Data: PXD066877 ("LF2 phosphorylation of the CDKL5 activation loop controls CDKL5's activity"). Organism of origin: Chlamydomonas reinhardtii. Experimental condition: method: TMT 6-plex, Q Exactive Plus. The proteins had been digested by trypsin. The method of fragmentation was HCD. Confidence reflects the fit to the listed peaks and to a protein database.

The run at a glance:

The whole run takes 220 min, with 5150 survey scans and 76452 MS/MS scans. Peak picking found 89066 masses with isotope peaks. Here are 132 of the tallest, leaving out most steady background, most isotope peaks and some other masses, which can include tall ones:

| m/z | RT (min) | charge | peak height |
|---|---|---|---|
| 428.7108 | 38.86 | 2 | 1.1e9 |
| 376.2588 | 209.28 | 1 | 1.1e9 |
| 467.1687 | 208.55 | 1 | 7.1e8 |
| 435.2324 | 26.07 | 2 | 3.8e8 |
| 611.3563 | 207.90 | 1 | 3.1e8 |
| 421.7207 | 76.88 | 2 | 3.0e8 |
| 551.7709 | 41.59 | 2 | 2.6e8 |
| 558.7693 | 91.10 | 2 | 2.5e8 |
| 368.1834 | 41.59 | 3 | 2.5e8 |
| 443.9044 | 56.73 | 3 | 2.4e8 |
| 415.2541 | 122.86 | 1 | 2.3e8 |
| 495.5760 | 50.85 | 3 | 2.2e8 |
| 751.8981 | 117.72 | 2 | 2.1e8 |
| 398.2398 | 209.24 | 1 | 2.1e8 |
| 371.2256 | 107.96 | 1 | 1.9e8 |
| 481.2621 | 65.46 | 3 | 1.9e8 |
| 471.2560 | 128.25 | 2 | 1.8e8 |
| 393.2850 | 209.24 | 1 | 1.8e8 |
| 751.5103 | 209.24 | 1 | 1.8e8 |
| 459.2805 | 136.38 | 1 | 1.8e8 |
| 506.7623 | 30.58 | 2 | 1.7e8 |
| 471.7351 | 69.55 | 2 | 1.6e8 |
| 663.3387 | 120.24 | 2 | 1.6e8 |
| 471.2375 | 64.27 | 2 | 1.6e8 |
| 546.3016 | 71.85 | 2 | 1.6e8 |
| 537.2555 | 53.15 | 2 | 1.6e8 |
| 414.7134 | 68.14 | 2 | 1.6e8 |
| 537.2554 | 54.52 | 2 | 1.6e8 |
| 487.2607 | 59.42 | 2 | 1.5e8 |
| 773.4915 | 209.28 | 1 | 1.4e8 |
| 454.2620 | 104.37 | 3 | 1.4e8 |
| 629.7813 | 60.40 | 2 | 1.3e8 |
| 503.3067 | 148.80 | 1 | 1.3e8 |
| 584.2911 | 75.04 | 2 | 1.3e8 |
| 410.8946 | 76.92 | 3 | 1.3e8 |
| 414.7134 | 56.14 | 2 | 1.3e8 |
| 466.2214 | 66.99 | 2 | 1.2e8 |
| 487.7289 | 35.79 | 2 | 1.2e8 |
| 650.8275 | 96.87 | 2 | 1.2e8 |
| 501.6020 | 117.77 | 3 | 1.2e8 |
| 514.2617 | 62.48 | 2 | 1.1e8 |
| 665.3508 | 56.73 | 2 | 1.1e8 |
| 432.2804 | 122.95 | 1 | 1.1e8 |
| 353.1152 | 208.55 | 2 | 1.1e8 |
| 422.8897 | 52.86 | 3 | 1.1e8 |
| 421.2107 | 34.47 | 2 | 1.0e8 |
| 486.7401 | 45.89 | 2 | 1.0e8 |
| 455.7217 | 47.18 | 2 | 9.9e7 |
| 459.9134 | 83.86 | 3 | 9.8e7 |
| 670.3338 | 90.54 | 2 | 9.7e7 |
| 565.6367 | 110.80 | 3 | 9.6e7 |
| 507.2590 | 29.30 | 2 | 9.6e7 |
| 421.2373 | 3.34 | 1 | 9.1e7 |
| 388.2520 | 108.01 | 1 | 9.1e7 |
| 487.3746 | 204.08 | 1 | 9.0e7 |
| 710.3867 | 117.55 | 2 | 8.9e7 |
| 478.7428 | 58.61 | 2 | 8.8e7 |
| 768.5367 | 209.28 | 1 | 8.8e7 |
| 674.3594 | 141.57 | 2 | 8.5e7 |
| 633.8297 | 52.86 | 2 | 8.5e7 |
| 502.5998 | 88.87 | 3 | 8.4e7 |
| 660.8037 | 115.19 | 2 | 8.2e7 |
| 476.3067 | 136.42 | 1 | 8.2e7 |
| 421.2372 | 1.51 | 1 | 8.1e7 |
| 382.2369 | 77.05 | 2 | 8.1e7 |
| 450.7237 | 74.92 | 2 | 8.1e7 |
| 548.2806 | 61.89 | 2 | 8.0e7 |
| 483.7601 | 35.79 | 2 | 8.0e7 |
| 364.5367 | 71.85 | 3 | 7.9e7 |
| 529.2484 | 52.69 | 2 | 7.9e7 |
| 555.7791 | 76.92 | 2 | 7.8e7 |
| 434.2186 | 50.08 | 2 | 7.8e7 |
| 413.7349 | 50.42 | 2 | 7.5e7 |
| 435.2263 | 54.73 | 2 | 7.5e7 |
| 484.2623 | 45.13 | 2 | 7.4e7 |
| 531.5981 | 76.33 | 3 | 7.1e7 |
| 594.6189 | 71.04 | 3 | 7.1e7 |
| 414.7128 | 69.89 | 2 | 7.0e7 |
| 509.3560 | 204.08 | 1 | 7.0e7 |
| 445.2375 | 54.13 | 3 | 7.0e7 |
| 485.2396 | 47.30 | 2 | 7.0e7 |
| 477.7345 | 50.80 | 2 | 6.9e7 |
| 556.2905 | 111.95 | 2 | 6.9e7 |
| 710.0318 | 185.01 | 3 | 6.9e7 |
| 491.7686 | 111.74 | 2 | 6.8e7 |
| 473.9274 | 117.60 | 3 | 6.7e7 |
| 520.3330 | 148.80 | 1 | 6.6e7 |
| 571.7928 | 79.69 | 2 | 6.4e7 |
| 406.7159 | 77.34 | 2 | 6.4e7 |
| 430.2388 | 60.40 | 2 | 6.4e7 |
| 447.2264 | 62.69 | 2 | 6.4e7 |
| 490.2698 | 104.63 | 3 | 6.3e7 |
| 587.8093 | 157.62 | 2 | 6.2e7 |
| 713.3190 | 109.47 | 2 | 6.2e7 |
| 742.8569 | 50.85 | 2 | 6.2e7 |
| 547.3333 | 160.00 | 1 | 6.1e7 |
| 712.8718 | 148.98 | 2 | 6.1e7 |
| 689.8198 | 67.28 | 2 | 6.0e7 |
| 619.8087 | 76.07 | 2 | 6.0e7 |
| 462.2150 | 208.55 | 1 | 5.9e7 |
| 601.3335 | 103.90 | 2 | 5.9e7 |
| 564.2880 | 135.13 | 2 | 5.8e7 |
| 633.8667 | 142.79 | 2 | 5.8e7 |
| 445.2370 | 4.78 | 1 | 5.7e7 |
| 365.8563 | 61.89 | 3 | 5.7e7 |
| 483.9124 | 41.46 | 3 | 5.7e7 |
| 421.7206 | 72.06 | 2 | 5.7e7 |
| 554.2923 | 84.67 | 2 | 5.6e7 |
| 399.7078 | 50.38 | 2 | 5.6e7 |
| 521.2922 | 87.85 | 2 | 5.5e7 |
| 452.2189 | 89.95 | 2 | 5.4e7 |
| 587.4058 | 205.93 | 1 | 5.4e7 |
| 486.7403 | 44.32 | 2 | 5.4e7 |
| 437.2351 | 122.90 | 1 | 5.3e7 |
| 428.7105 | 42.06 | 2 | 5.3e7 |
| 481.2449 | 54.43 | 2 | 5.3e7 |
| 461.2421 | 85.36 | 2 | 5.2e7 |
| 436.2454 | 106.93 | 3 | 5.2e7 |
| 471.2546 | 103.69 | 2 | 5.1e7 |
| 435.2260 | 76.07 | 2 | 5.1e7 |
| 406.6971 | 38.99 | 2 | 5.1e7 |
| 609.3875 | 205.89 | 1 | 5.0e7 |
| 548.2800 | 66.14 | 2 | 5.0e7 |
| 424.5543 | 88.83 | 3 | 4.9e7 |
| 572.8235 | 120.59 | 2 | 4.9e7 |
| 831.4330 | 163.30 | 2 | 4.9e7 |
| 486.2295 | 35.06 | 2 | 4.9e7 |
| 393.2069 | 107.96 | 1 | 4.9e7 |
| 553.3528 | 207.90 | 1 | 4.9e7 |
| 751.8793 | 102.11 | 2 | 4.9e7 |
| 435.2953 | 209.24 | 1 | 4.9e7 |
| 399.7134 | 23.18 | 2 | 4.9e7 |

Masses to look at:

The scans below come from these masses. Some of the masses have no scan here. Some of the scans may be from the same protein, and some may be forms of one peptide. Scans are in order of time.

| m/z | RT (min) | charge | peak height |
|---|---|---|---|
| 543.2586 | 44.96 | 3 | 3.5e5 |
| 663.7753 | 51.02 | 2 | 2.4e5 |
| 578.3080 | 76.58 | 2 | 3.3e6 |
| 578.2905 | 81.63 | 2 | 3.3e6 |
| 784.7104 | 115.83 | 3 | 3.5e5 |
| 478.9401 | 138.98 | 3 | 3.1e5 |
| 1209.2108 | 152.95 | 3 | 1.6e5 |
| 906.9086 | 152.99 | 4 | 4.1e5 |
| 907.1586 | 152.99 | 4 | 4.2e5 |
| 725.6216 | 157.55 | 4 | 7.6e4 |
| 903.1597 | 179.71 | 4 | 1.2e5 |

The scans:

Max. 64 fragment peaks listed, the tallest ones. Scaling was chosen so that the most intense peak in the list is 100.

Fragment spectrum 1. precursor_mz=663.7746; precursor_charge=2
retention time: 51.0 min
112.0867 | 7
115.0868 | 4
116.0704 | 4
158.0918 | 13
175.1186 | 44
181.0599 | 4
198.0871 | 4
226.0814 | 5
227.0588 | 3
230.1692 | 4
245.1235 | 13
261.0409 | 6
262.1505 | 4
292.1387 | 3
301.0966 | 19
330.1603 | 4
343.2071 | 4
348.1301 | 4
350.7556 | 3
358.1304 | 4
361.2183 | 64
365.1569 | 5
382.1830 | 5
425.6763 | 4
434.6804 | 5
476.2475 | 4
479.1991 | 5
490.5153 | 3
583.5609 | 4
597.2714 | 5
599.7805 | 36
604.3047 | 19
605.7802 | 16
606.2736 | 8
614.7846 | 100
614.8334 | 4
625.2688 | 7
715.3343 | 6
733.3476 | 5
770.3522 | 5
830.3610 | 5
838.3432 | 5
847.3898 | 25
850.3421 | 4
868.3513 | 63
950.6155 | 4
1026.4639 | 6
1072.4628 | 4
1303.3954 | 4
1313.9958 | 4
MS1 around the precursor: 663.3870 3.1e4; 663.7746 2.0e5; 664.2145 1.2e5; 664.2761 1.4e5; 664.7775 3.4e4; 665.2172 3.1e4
Sequence: (ac)-S(ph)NRNEGADVSR (confidence 0.99)
Matched peaks: {"imm(R-NH3)": 112.0867, "y1-NH3+": 158.0918, "y1+": 175.1186, "b2-H3PO4+": 226.0814, "y2-NH3+": 245.1235, "y2+": 262.1505, "y3-H2O+": 343.2071, "y3+": 361.2183, "b3-H3PO4+": 382.1830, "b8-H3PO4++": 434.6804, "y4+": 476.2475, "y6+": 604.3047, "precursor-H3PO4++": 614.7846, "b5-H3PO4+": 625.2688, "y7-H2O+": 715.3343, "y7+": 733.3476, "y8-NH3+": 830.3610, "y8+": 847.3898, "b8-H3PO4+": 868.3513}

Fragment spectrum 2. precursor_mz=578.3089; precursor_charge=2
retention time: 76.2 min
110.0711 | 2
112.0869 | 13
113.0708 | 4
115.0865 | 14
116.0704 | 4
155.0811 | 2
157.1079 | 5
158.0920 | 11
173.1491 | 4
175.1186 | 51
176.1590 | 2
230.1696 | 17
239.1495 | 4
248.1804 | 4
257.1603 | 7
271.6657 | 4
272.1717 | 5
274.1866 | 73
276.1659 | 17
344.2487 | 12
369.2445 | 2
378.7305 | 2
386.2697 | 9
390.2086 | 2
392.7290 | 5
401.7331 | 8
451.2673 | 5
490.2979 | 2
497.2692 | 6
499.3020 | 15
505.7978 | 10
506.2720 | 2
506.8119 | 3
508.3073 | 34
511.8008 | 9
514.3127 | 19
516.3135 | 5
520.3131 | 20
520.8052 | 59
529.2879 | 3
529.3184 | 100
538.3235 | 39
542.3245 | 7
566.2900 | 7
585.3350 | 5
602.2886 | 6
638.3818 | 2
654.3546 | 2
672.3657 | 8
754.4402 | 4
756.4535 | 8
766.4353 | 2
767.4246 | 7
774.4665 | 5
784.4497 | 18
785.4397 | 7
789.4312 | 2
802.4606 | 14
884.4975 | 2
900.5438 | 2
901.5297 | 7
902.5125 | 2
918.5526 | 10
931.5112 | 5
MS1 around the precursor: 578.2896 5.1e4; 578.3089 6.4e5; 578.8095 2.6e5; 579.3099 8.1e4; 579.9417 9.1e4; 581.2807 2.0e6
Sequence: (tmt)-RSS(ph)LEVR (confidence 0.70); alternatively another sequence or form (confidence 0.30)
Matched peaks: {"imm(R-NH3)": 112.0869, "y1-H2O+": 157.1079, "y1-NH3+": 158.0920, "y1+": 175.1186, "whole tag": 230.1696, "y2-NH3+": 257.1603, "y2+": 274.1866, "b1+": 386.2697, "b5-H3PO4++": 392.7290, "y4+": 516.3135, "precursor-H3PO4++": 529.3184, "b3-H3PO4+": 542.3245, "y5-H3PO4+": 585.3350, "y6-H3PO4+": 672.3657, "b5-H3PO4+": 784.4497}

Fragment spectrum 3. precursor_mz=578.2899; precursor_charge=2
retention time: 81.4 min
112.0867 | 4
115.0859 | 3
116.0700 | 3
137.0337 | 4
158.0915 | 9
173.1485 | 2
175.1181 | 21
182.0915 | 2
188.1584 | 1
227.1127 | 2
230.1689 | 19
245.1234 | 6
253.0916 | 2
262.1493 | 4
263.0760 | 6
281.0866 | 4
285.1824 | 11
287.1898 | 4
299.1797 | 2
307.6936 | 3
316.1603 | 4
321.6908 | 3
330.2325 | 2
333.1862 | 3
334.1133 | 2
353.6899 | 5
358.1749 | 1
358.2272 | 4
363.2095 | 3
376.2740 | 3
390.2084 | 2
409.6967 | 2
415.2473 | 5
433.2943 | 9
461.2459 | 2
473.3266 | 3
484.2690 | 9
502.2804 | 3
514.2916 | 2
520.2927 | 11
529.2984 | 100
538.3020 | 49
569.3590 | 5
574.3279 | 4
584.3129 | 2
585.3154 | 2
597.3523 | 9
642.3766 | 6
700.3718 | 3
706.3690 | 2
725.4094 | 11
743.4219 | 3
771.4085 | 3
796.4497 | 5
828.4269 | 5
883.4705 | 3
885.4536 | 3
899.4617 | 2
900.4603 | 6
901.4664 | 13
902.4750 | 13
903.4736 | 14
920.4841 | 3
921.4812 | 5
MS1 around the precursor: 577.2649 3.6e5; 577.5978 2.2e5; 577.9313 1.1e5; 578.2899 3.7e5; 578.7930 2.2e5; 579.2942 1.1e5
Sequence: (tmt)-GAGS(ph)LQASR (confidence 0.99)
Matched peaks: {"imm(R-NH3)": 112.0867, "y1-NH3+": 158.0915, "y1+": 175.1181, "whole tag": 230.1689, "y2-NH3+": 245.1234, "int. S(ph)L-CO": 253.0916, "y2+": 262.1493, "int. S(ph)L-H2O": 263.0760, "int. S(ph)L": 281.0866, "b1+": 287.1898, "y3-NH3+": 316.1603, "a2+": 330.2325, "y3+": 333.1862, "b2+": 358.2272, "b3+": 415.2473, "y4+": 461.2459, "b4-H3PO4+": 484.2690, "precursor-H3PO4++": 529.2984, "y5+": 574.3279, "b5-H3PO4+": 597.3523, "y7-H3PO4+": 700.3718, "b6-H3PO4+": 725.4094, "y8-H3PO4+": 771.4085, "b7-H3PO4+": 796.4497, "b8-H3PO4+": 883.4705}

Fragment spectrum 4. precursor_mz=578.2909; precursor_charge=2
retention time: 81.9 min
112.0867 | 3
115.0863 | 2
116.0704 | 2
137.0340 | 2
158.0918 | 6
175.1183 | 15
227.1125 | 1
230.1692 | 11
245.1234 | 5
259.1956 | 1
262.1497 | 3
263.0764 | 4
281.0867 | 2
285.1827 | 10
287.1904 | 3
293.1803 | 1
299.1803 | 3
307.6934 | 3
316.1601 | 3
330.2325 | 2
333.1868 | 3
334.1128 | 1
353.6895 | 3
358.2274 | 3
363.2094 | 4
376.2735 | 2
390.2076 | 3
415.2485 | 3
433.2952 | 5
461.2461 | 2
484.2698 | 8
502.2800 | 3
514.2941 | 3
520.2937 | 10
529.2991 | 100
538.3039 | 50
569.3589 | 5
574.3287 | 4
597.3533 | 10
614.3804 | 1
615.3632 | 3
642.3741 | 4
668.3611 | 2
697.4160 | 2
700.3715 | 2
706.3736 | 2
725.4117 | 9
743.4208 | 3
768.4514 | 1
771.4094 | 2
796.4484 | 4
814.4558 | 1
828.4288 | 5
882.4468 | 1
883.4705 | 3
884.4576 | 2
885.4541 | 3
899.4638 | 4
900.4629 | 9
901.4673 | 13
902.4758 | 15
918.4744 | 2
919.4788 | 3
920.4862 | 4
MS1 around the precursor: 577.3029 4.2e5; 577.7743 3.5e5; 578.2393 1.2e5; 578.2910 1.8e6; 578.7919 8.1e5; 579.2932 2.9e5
The same precursor as scan 3. Recurring here: scan 3's b1+, b2+, b3+, y1+, y2+, y3+, y4+ and y5+.
Sequence: (tmt)-GAGS(ph)LQASR (confidence 0.99)
Matched peaks: {"imm(R-NH3)": 112.0867, "y1-NH3+": 158.0918, "y1+": 175.1183, "whole tag": 230.1692, "y2-NH3+": 245.1234, "a1+": 259.1956, "y2+": 262.1497, "int. S(ph)L-H2O": 263.0764, "int. S(ph)L": 281.0867, "b1+": 287.1904, "y3-NH3+": 316.1601, "a2+": 330.2325, "y3+": 333.1868, "b2+": 358.2274, "b3+": 415.2485, "y4+": 461.2461, "b4-H3PO4+": 484.2698, "precursor-H3PO4++": 529.2991, "y5+": 574.3287, "b5-H3PO4+": 597.3533, "y7-H3PO4+": 700.3715, "b6-H3PO4+": 725.4117, "y8-H3PO4+": 771.4094, "b7-H3PO4+": 796.4484}

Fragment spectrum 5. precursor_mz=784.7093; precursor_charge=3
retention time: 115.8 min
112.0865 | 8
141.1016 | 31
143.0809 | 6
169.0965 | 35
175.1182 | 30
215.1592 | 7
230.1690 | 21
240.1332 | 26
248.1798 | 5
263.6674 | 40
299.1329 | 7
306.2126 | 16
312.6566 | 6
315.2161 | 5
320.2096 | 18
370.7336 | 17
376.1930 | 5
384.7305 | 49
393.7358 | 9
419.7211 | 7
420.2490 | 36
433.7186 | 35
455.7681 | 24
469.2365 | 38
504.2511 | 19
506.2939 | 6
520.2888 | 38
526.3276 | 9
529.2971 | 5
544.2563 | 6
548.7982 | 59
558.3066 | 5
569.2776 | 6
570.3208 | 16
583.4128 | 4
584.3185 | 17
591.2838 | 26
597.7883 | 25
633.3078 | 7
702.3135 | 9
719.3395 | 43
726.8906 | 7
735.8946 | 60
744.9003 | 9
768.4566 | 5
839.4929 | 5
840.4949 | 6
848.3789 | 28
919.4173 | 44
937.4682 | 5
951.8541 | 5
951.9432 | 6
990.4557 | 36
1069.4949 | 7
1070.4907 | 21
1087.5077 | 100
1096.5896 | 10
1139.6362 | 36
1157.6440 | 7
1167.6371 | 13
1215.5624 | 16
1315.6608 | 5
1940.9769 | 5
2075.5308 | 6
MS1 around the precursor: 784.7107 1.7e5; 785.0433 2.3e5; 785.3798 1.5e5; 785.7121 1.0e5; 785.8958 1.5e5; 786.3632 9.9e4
Sequence: (tmt)-RAS(ph)LEAAEGAPAAEQSGASNR (confidence 0.99)
Matched peaks: {"imm(R-NH3)": 112.0865, "int. AP-CO": 141.1016, "int. AA": 143.0809, "int. AP": 169.0965, "y1+": 175.1182, "whole tag": 230.1690, "int. APA": 240.1332, "b3-H3PO4++": 263.6674, "b3++": 312.6566, "b4-H3PO4++": 320.2096, "y3+": 376.1930, "b5-H3PO4++": 384.7305, "b6-H3PO4++": 420.2490, "b5++": 433.7186, "b7-H3PO4++": 455.7681, "b6++": 469.2365, "y5+": 504.2511, "b8-H3PO4++": 520.2888, "b3-H3PO4+": 526.3276, "y11++": 544.2563, "b9-H3PO4++": 548.7982, "b8++": 569.2776, "b10-H3PO4++": 584.3185, "y6+": 591.2838, "b9++": 597.7883, "b10++": 633.3078, "y7-NH3+": 702.3135, "y7+": 719.3395, "b5-H3PO4+": 768.4566, "b6-H3PO4+": 839.4929, "y8+": 848.3789, "y9+": 919.4173, "b6+": 937.4682, "y10+": 990.4557, "y11-H2O+": 1069.4949, "y11-NH3+": 1070.4907, "y11+": 1087.5077, "b9-H3PO4+": 1096.5896, "b10-H3PO4+": 1167.6371, "y13+": 1215.5624}

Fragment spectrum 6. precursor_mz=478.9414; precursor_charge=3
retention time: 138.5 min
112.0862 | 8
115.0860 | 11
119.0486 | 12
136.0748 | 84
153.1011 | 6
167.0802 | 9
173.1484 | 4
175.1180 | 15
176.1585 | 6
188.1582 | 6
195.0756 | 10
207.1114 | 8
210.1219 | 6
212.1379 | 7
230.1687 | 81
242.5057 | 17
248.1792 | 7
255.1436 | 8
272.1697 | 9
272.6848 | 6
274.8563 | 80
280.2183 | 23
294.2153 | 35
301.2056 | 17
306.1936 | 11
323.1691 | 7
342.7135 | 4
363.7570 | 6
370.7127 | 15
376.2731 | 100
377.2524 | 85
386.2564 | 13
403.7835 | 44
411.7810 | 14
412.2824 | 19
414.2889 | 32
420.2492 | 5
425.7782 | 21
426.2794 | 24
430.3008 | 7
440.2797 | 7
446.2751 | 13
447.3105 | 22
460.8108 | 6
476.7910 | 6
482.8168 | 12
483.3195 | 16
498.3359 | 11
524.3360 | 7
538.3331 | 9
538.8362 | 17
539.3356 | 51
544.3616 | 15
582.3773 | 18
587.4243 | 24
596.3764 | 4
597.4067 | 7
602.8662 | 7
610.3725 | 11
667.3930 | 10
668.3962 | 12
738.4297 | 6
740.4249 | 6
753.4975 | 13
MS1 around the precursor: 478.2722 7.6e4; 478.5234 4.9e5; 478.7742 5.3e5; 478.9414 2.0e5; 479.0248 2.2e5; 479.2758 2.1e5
Sequence: (tmt)-ALPAAGT(ph)PAK(tmt) (confidence 0.80); alternatively another sequence or form (confidence 0.20)
Matched peaks: {"whole tag": 230.1687, "y3++": 272.6848, "b1+": 301.2056, "y5-H3PO4++": 342.7135, "y1+": 376.2731, "b2+": 414.2889, "y2+": 447.3105, "y3+": 544.3616, "b4+": 582.3773}

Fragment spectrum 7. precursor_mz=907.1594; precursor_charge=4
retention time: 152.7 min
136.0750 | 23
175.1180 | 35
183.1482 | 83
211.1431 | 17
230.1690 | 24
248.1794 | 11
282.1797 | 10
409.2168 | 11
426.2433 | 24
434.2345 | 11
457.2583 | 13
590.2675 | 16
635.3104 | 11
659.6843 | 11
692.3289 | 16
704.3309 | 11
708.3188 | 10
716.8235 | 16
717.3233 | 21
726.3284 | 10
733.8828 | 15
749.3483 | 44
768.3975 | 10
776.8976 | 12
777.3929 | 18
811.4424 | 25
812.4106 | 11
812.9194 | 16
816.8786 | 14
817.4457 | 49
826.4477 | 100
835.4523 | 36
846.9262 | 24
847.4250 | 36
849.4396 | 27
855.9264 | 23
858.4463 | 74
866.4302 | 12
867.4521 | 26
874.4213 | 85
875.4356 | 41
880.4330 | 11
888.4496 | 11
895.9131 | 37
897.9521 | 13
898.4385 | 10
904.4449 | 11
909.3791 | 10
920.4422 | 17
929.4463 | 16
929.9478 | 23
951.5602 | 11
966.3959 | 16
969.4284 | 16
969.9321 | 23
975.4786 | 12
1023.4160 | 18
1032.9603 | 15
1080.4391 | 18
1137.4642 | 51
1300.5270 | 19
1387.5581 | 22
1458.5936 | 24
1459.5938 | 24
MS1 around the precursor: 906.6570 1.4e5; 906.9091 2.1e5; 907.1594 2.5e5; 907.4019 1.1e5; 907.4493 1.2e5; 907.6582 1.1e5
Sequence: (tmt)-S(ph)ASGREAGPGPSSLSASM(ox)PIASYGGGGC(cam)GGGGSSTAR as its M+2 isotope (confidence 0.30); alternatively (tmt)-SASGREAGPGPSS(ph)LSASM(ox)PIASYGGGGC(cam)GGGGSSTAR as its M+2 isotope (confidence 0.20); alternatively (tmt)-SASGREAGPGPSSLS(ph)ASM(ox)PIASYGGGGC(cam)GGGGSSTAR as its M+2 isotope (confidence 0.15); alternatively (tmt)-SASGREAGPGPS(ph)SLSASM(ox)PIASYGGGGC(cam)GGGGSSTAR as its M+2 isotope (confidence 0.15); alternatively another sequence or form (confidence 0.20)
Matched peaks, assuming the first: {"imm(Y)": 136.0750, "y1+": 175.1180, "whole tag": 230.1690, "int. PIA": 282.1797, "y4+": 434.2345, "b3-H3PO4+": 457.2583, "b10++": 590.2675, "y7+": 635.3104, "y8+": 692.3289, "b13-H2O++": 716.8235, "b13-H2O++ 13C": 717.3233, "y9+": 749.3483, "b15-H3PO4++": 776.8976, "b15-H3PO4++ 13C": 777.3929, "b16-H3PO4++": 812.4106, "b16-H3PO4++ 13C": 812.9194, "b15-H2O++": 816.8786, "b17-H3PO4++": 855.9264, "b17-H2O++": 895.9131, "y10+": 909.3791, "b18-H3PO4++": 929.4463, "b18-H3PO4++ 13C": 929.9478, "y11+": 966.3959, "b18-H2O++": 969.4284, "b18-H2O++ 13C": 969.9321, "y12+": 1023.4160, "y13+": 1080.4391, "y14+": 1137.4642, "y15+": 1300.5270, "y16+": 1387.5581, "y17+": 1458.5936, "y17+ 13C": 1459.5938}

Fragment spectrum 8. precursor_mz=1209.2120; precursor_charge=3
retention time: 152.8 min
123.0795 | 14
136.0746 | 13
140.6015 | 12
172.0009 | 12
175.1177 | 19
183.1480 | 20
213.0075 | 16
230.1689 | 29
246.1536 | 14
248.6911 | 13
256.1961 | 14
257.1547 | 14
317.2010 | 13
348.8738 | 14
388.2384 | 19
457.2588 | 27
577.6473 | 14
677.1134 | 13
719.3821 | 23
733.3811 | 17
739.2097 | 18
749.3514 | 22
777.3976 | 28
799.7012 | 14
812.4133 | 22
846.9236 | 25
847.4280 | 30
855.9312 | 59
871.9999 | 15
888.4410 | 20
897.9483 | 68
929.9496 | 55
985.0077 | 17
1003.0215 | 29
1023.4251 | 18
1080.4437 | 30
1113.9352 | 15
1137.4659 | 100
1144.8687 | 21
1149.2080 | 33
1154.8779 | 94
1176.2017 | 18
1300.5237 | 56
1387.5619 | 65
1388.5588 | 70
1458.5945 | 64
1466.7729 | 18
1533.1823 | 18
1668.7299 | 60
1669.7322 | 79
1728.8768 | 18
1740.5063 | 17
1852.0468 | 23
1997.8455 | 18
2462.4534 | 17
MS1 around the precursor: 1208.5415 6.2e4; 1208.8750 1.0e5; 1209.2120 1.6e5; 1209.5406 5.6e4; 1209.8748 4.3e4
Sequence: (tmt)-SAS(ph)GREAGPGPSSLSASM(ox)PIASYGGGGC(cam)GGGGSSTAR as its M+2 isotope (confidence 0.30); alternatively (tmt)-SASGREAGPGPS(ph)SLSASM(ox)PIASYGGGGC(cam)GGGGSSTAR as its M+2 isotope (confidence 0.25); alternatively (tmt)-SASGREAGPGPSS(ph)LSASM(ox)PIASYGGGGC(cam)GGGGSSTAR as its M+2 isotope (confidence 0.25); alternatively another sequence or form (confidence 0.20)
Matched peaks, assuming the first: {"imm(Y)": 136.0746, "y1+": 175.1177, "whole tag": 230.1689, "y2+": 246.1536, "b1+": 317.2010, "b2+": 388.2384, "b3-H3PO4+": 457.2588, "b14-H3PO4++": 733.3811, "y9+": 749.3514, "b16-H3PO4++": 812.4133, "b17-H3PO4++": 855.9312, "y12+": 1023.4251, "y13+": 1080.4437, "y14+": 1137.4659, "y15+": 1300.5237, "y16+": 1387.5619, "y16+ 13C": 1388.5588, "y17+": 1458.5945, "y19+": 1668.7299, "y19+ 13C": 1669.7322}

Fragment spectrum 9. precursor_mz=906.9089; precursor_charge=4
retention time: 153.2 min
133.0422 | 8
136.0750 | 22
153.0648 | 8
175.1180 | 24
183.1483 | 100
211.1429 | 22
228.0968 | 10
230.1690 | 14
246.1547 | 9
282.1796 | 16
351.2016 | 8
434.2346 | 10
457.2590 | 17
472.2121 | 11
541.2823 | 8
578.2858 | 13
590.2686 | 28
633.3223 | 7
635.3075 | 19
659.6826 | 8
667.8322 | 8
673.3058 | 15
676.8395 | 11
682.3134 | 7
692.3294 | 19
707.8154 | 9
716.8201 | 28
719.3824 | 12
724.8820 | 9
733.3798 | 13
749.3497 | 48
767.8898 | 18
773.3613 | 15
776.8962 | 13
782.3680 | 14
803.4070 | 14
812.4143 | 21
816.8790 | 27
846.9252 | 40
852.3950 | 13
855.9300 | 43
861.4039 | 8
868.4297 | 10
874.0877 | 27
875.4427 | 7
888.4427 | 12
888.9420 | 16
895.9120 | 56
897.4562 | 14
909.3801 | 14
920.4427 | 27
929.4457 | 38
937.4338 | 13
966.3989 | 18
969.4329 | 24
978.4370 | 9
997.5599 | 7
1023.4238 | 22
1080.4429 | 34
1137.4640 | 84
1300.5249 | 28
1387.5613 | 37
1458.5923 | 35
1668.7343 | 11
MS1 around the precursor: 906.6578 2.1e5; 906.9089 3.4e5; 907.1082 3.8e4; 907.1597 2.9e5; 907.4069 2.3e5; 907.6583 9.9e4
Sequence: (tmt)-S(ph)ASGREAGPGPSSLSASM(ox)PIASYGGGGC(cam)GGGGSSTAR as its M+1 isotope (confidence 0.75); alternatively (tmt)-SAS(ph)GREAGPGPSSLSASM(ox)PIASYGGGGC(cam)GGGGSSTAR as its M+1 isotope (confidence 0.25)
Matched peaks, assuming the first: {"imm(C(cam))": 133.0422, "imm(Y)": 136.0750, "y1+": 175.1180, "int. PI-CO": 183.1483, "int. PI": 211.1429, "whole tag": 230.1690, "y2+": 246.1547, "int. PIA": 282.1796, "y4+": 434.2346, "b3-H3PO4+": 457.2590, "b10-H3PO4++": 541.2823, "y6+": 578.2858, "b10++": 590.2686, "b12-H3PO4++": 633.3223, "y7+": 635.3075, "b12-H2O++": 673.3058, "b13-H3PO4++": 676.8395, "b12++": 682.3134, "y8+": 692.3294, "b13-H2O++": 716.8201, "b14-H3PO4++": 733.3798, "y9+": 749.3497, "b14-H2O++": 773.3613, "b15-H3PO4++": 776.8962, "b14++": 782.3680, "b16-H3PO4++": 812.4143, "b15-H2O++": 816.8790, "b16-H2O++": 852.3950, "b17-H3PO4++": 855.9300, "b16++": 861.4039, "b17-H2O++": 895.9120, "y10+": 909.3801, "b18-H3PO4++": 929.4457, "y11+": 966.3989, "b18-H2O++": 969.4329, "b18++": 978.4370, "y12+": 1023.4238, "y13+": 1080.4429, "y14+": 1137.4640, "y15+": 1300.5249, "y16+": 1387.5613, "y17+": 1458.5923, "y19+": 1668.7343}

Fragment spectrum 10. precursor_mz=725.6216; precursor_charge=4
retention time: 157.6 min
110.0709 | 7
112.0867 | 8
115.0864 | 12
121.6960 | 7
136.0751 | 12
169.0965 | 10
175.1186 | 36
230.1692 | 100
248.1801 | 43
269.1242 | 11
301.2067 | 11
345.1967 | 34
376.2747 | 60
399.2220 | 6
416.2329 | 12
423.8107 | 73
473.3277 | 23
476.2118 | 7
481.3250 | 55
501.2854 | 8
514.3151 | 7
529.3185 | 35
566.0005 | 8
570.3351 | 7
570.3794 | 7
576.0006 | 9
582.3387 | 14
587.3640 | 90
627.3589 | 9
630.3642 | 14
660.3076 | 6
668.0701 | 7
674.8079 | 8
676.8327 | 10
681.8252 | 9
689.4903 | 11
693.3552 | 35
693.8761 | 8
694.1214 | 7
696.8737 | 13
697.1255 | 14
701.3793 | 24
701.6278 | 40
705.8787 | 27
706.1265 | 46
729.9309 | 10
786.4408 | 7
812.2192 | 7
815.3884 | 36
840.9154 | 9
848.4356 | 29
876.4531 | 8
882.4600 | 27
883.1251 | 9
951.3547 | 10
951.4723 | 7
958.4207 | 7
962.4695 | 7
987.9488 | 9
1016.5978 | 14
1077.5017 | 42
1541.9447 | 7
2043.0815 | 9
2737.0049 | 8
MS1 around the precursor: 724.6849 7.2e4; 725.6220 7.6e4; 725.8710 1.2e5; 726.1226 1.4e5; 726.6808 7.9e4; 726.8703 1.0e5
Sequence: unassigned

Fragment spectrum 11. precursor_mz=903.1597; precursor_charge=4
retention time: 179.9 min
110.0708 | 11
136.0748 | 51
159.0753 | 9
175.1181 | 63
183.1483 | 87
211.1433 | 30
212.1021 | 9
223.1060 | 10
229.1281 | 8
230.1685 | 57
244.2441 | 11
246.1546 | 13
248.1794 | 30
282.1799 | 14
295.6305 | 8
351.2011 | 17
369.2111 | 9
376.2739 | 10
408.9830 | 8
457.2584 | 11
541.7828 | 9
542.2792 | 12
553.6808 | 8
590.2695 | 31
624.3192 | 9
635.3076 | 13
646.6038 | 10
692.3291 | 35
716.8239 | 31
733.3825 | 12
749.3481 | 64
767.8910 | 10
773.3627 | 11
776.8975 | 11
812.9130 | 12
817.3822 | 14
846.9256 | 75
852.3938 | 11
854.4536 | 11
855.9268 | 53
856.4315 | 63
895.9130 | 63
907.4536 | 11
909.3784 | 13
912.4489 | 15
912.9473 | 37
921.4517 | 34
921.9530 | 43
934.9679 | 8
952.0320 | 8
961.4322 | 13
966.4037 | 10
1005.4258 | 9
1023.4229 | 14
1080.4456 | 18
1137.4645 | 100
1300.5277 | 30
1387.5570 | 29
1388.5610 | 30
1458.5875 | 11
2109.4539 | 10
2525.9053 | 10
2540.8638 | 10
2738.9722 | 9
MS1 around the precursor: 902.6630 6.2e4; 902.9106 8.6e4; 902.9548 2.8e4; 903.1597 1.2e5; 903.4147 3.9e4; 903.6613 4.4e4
Sequence: (tmt)-S(ph)ASGREAGPGPSSLSASMPIASYGGGGC(cam)GGGGSSTAR as its M+2 isotope (confidence 0.50); alternatively (tmt)-SAS(ph)GREAGPGPSSLSASMPIASYGGGGC(cam)GGGGSSTAR as its M+2 isotope (confidence 0.15); alternatively (tmt)-SASGREAGPGPS(ph)SLSASMPIASYGGGGC(cam)GGGGSSTAR as its M+2 isotope (confidence 0.15); alternatively (tmt)-SASGREAGPGPSS(ph)LSASMPIASYGGGGC(cam)GGGGSSTAR as its M+2 isotope (confidence 0.15)
Matched peaks, assuming the first: {"imm(Y)": 136.0748, "int. AS": 159.0753, "y1+": 175.1181, "int. PI-CO": 183.1483, "int. PI": 211.1433, "int. GPG": 212.1021, "y2-NH3+": 229.1281, "whole tag": 230.1685, "y2+": 246.1546, "int. PIA": 282.1799, "int. PIAS": 369.2111, "b3-H3PO4+": 457.2584, "b10++": 590.2695, "y7+": 635.3076, "y8+": 692.3291, "b13-H2O++": 716.8239, "b14-H3PO4++": 733.3825, "y9+": 749.3481, "b14-H2O++": 773.3627, "b15-H3PO4++": 776.8975, "b16-H2O++": 852.3938, "b17-H3PO4++": 855.9268, "b17-H3PO4++ 13C": 856.4315, "b17-H2O++": 895.9130, "y10+": 909.3784, "b18-H3PO4++": 921.4517, "b18-H3PO4++ 13C": 921.9530, "b18-H2O++": 961.4322, "y11+": 966.4037, "y12+": 1023.4229, "y13+": 1080.4456, "y14+": 1137.4645, "y15+": 1300.5277, "y16+": 1387.5570, "y16+ 13C": 1388.5610, "y17+": 1458.5875}

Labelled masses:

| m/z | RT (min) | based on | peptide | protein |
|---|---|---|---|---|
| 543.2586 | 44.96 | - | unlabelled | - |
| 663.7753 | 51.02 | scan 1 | (ac)-S(ph)NRNEGADVSR | Ion transport domain-containing protein (A0A2K3DAR0) |
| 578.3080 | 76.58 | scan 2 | (tmt)-RSS(ph)LEVR (uncertain) | Ion transport domain-containing protein (A0A2K3DAR0), if the peptide is right |
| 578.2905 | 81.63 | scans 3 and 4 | (tmt)-GAGS(ph)LQASR | Ion transport domain-containing protein (A0A2K3DAR0) |
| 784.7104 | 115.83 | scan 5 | (tmt)-RAS(ph)LEAAEGAPAAEQSGASNR | Ion transport domain-containing protein (A0A2K3DAR0) |
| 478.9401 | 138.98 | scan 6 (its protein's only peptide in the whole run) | (tmt)-ALPAAGT(ph)PAK(tmt) (uncertain) | Uncharacterized protein (A0A2K3DFJ1), if the peptide is right (rests on one peptide) |
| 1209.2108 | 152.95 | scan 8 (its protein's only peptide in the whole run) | (tmt)-SAS(ph)GREAGPGPSSLSASM(ox)PIASYGGGGC(cam)GGGGSSTAR as its M+2 isotope (only a guess) | Uncharacterized protein (A0A2K3DFJ1), if the peptide is right (rests on one peptide) |
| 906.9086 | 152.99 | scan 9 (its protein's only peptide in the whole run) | (tmt)-S(ph)ASGREAGPGPSSLSASM(ox)PIASYGGGGC(cam)GGGGSSTAR as its M+1 isotope (site uncertain) | Uncharacterized protein (A0A2K3DFJ1) (rests on one peptide) |
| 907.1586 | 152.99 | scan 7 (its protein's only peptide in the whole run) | (tmt)-S(ph)ASGREAGPGPSSLSASM(ox)PIASYGGGGC(cam)GGGGSSTAR as its M+2 isotope (only a guess) | Uncharacterized protein (A0A2K3DFJ1), if the peptide is right (rests on one peptide) |
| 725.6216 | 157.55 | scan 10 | unlabelled | - |
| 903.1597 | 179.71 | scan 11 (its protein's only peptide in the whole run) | (tmt)-S(ph)ASGREAGPGPSSLSASMPIASYGGGGC(cam)GGGGSSTAR as its M+2 isotope (site uncertain) | Uncharacterized protein (A0A2K3DFJ1) (rests on one peptide) |

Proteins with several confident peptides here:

- Scans 1, 3, 4 and 5: 3 peptides of Ion transport domain-containing protein (CHLRE_10g444850v5, A0A2K3DAR0). These scans cover residues 2-12, 180-200 and 971-979 of its 3838 residues. Scan 2 may belong here too.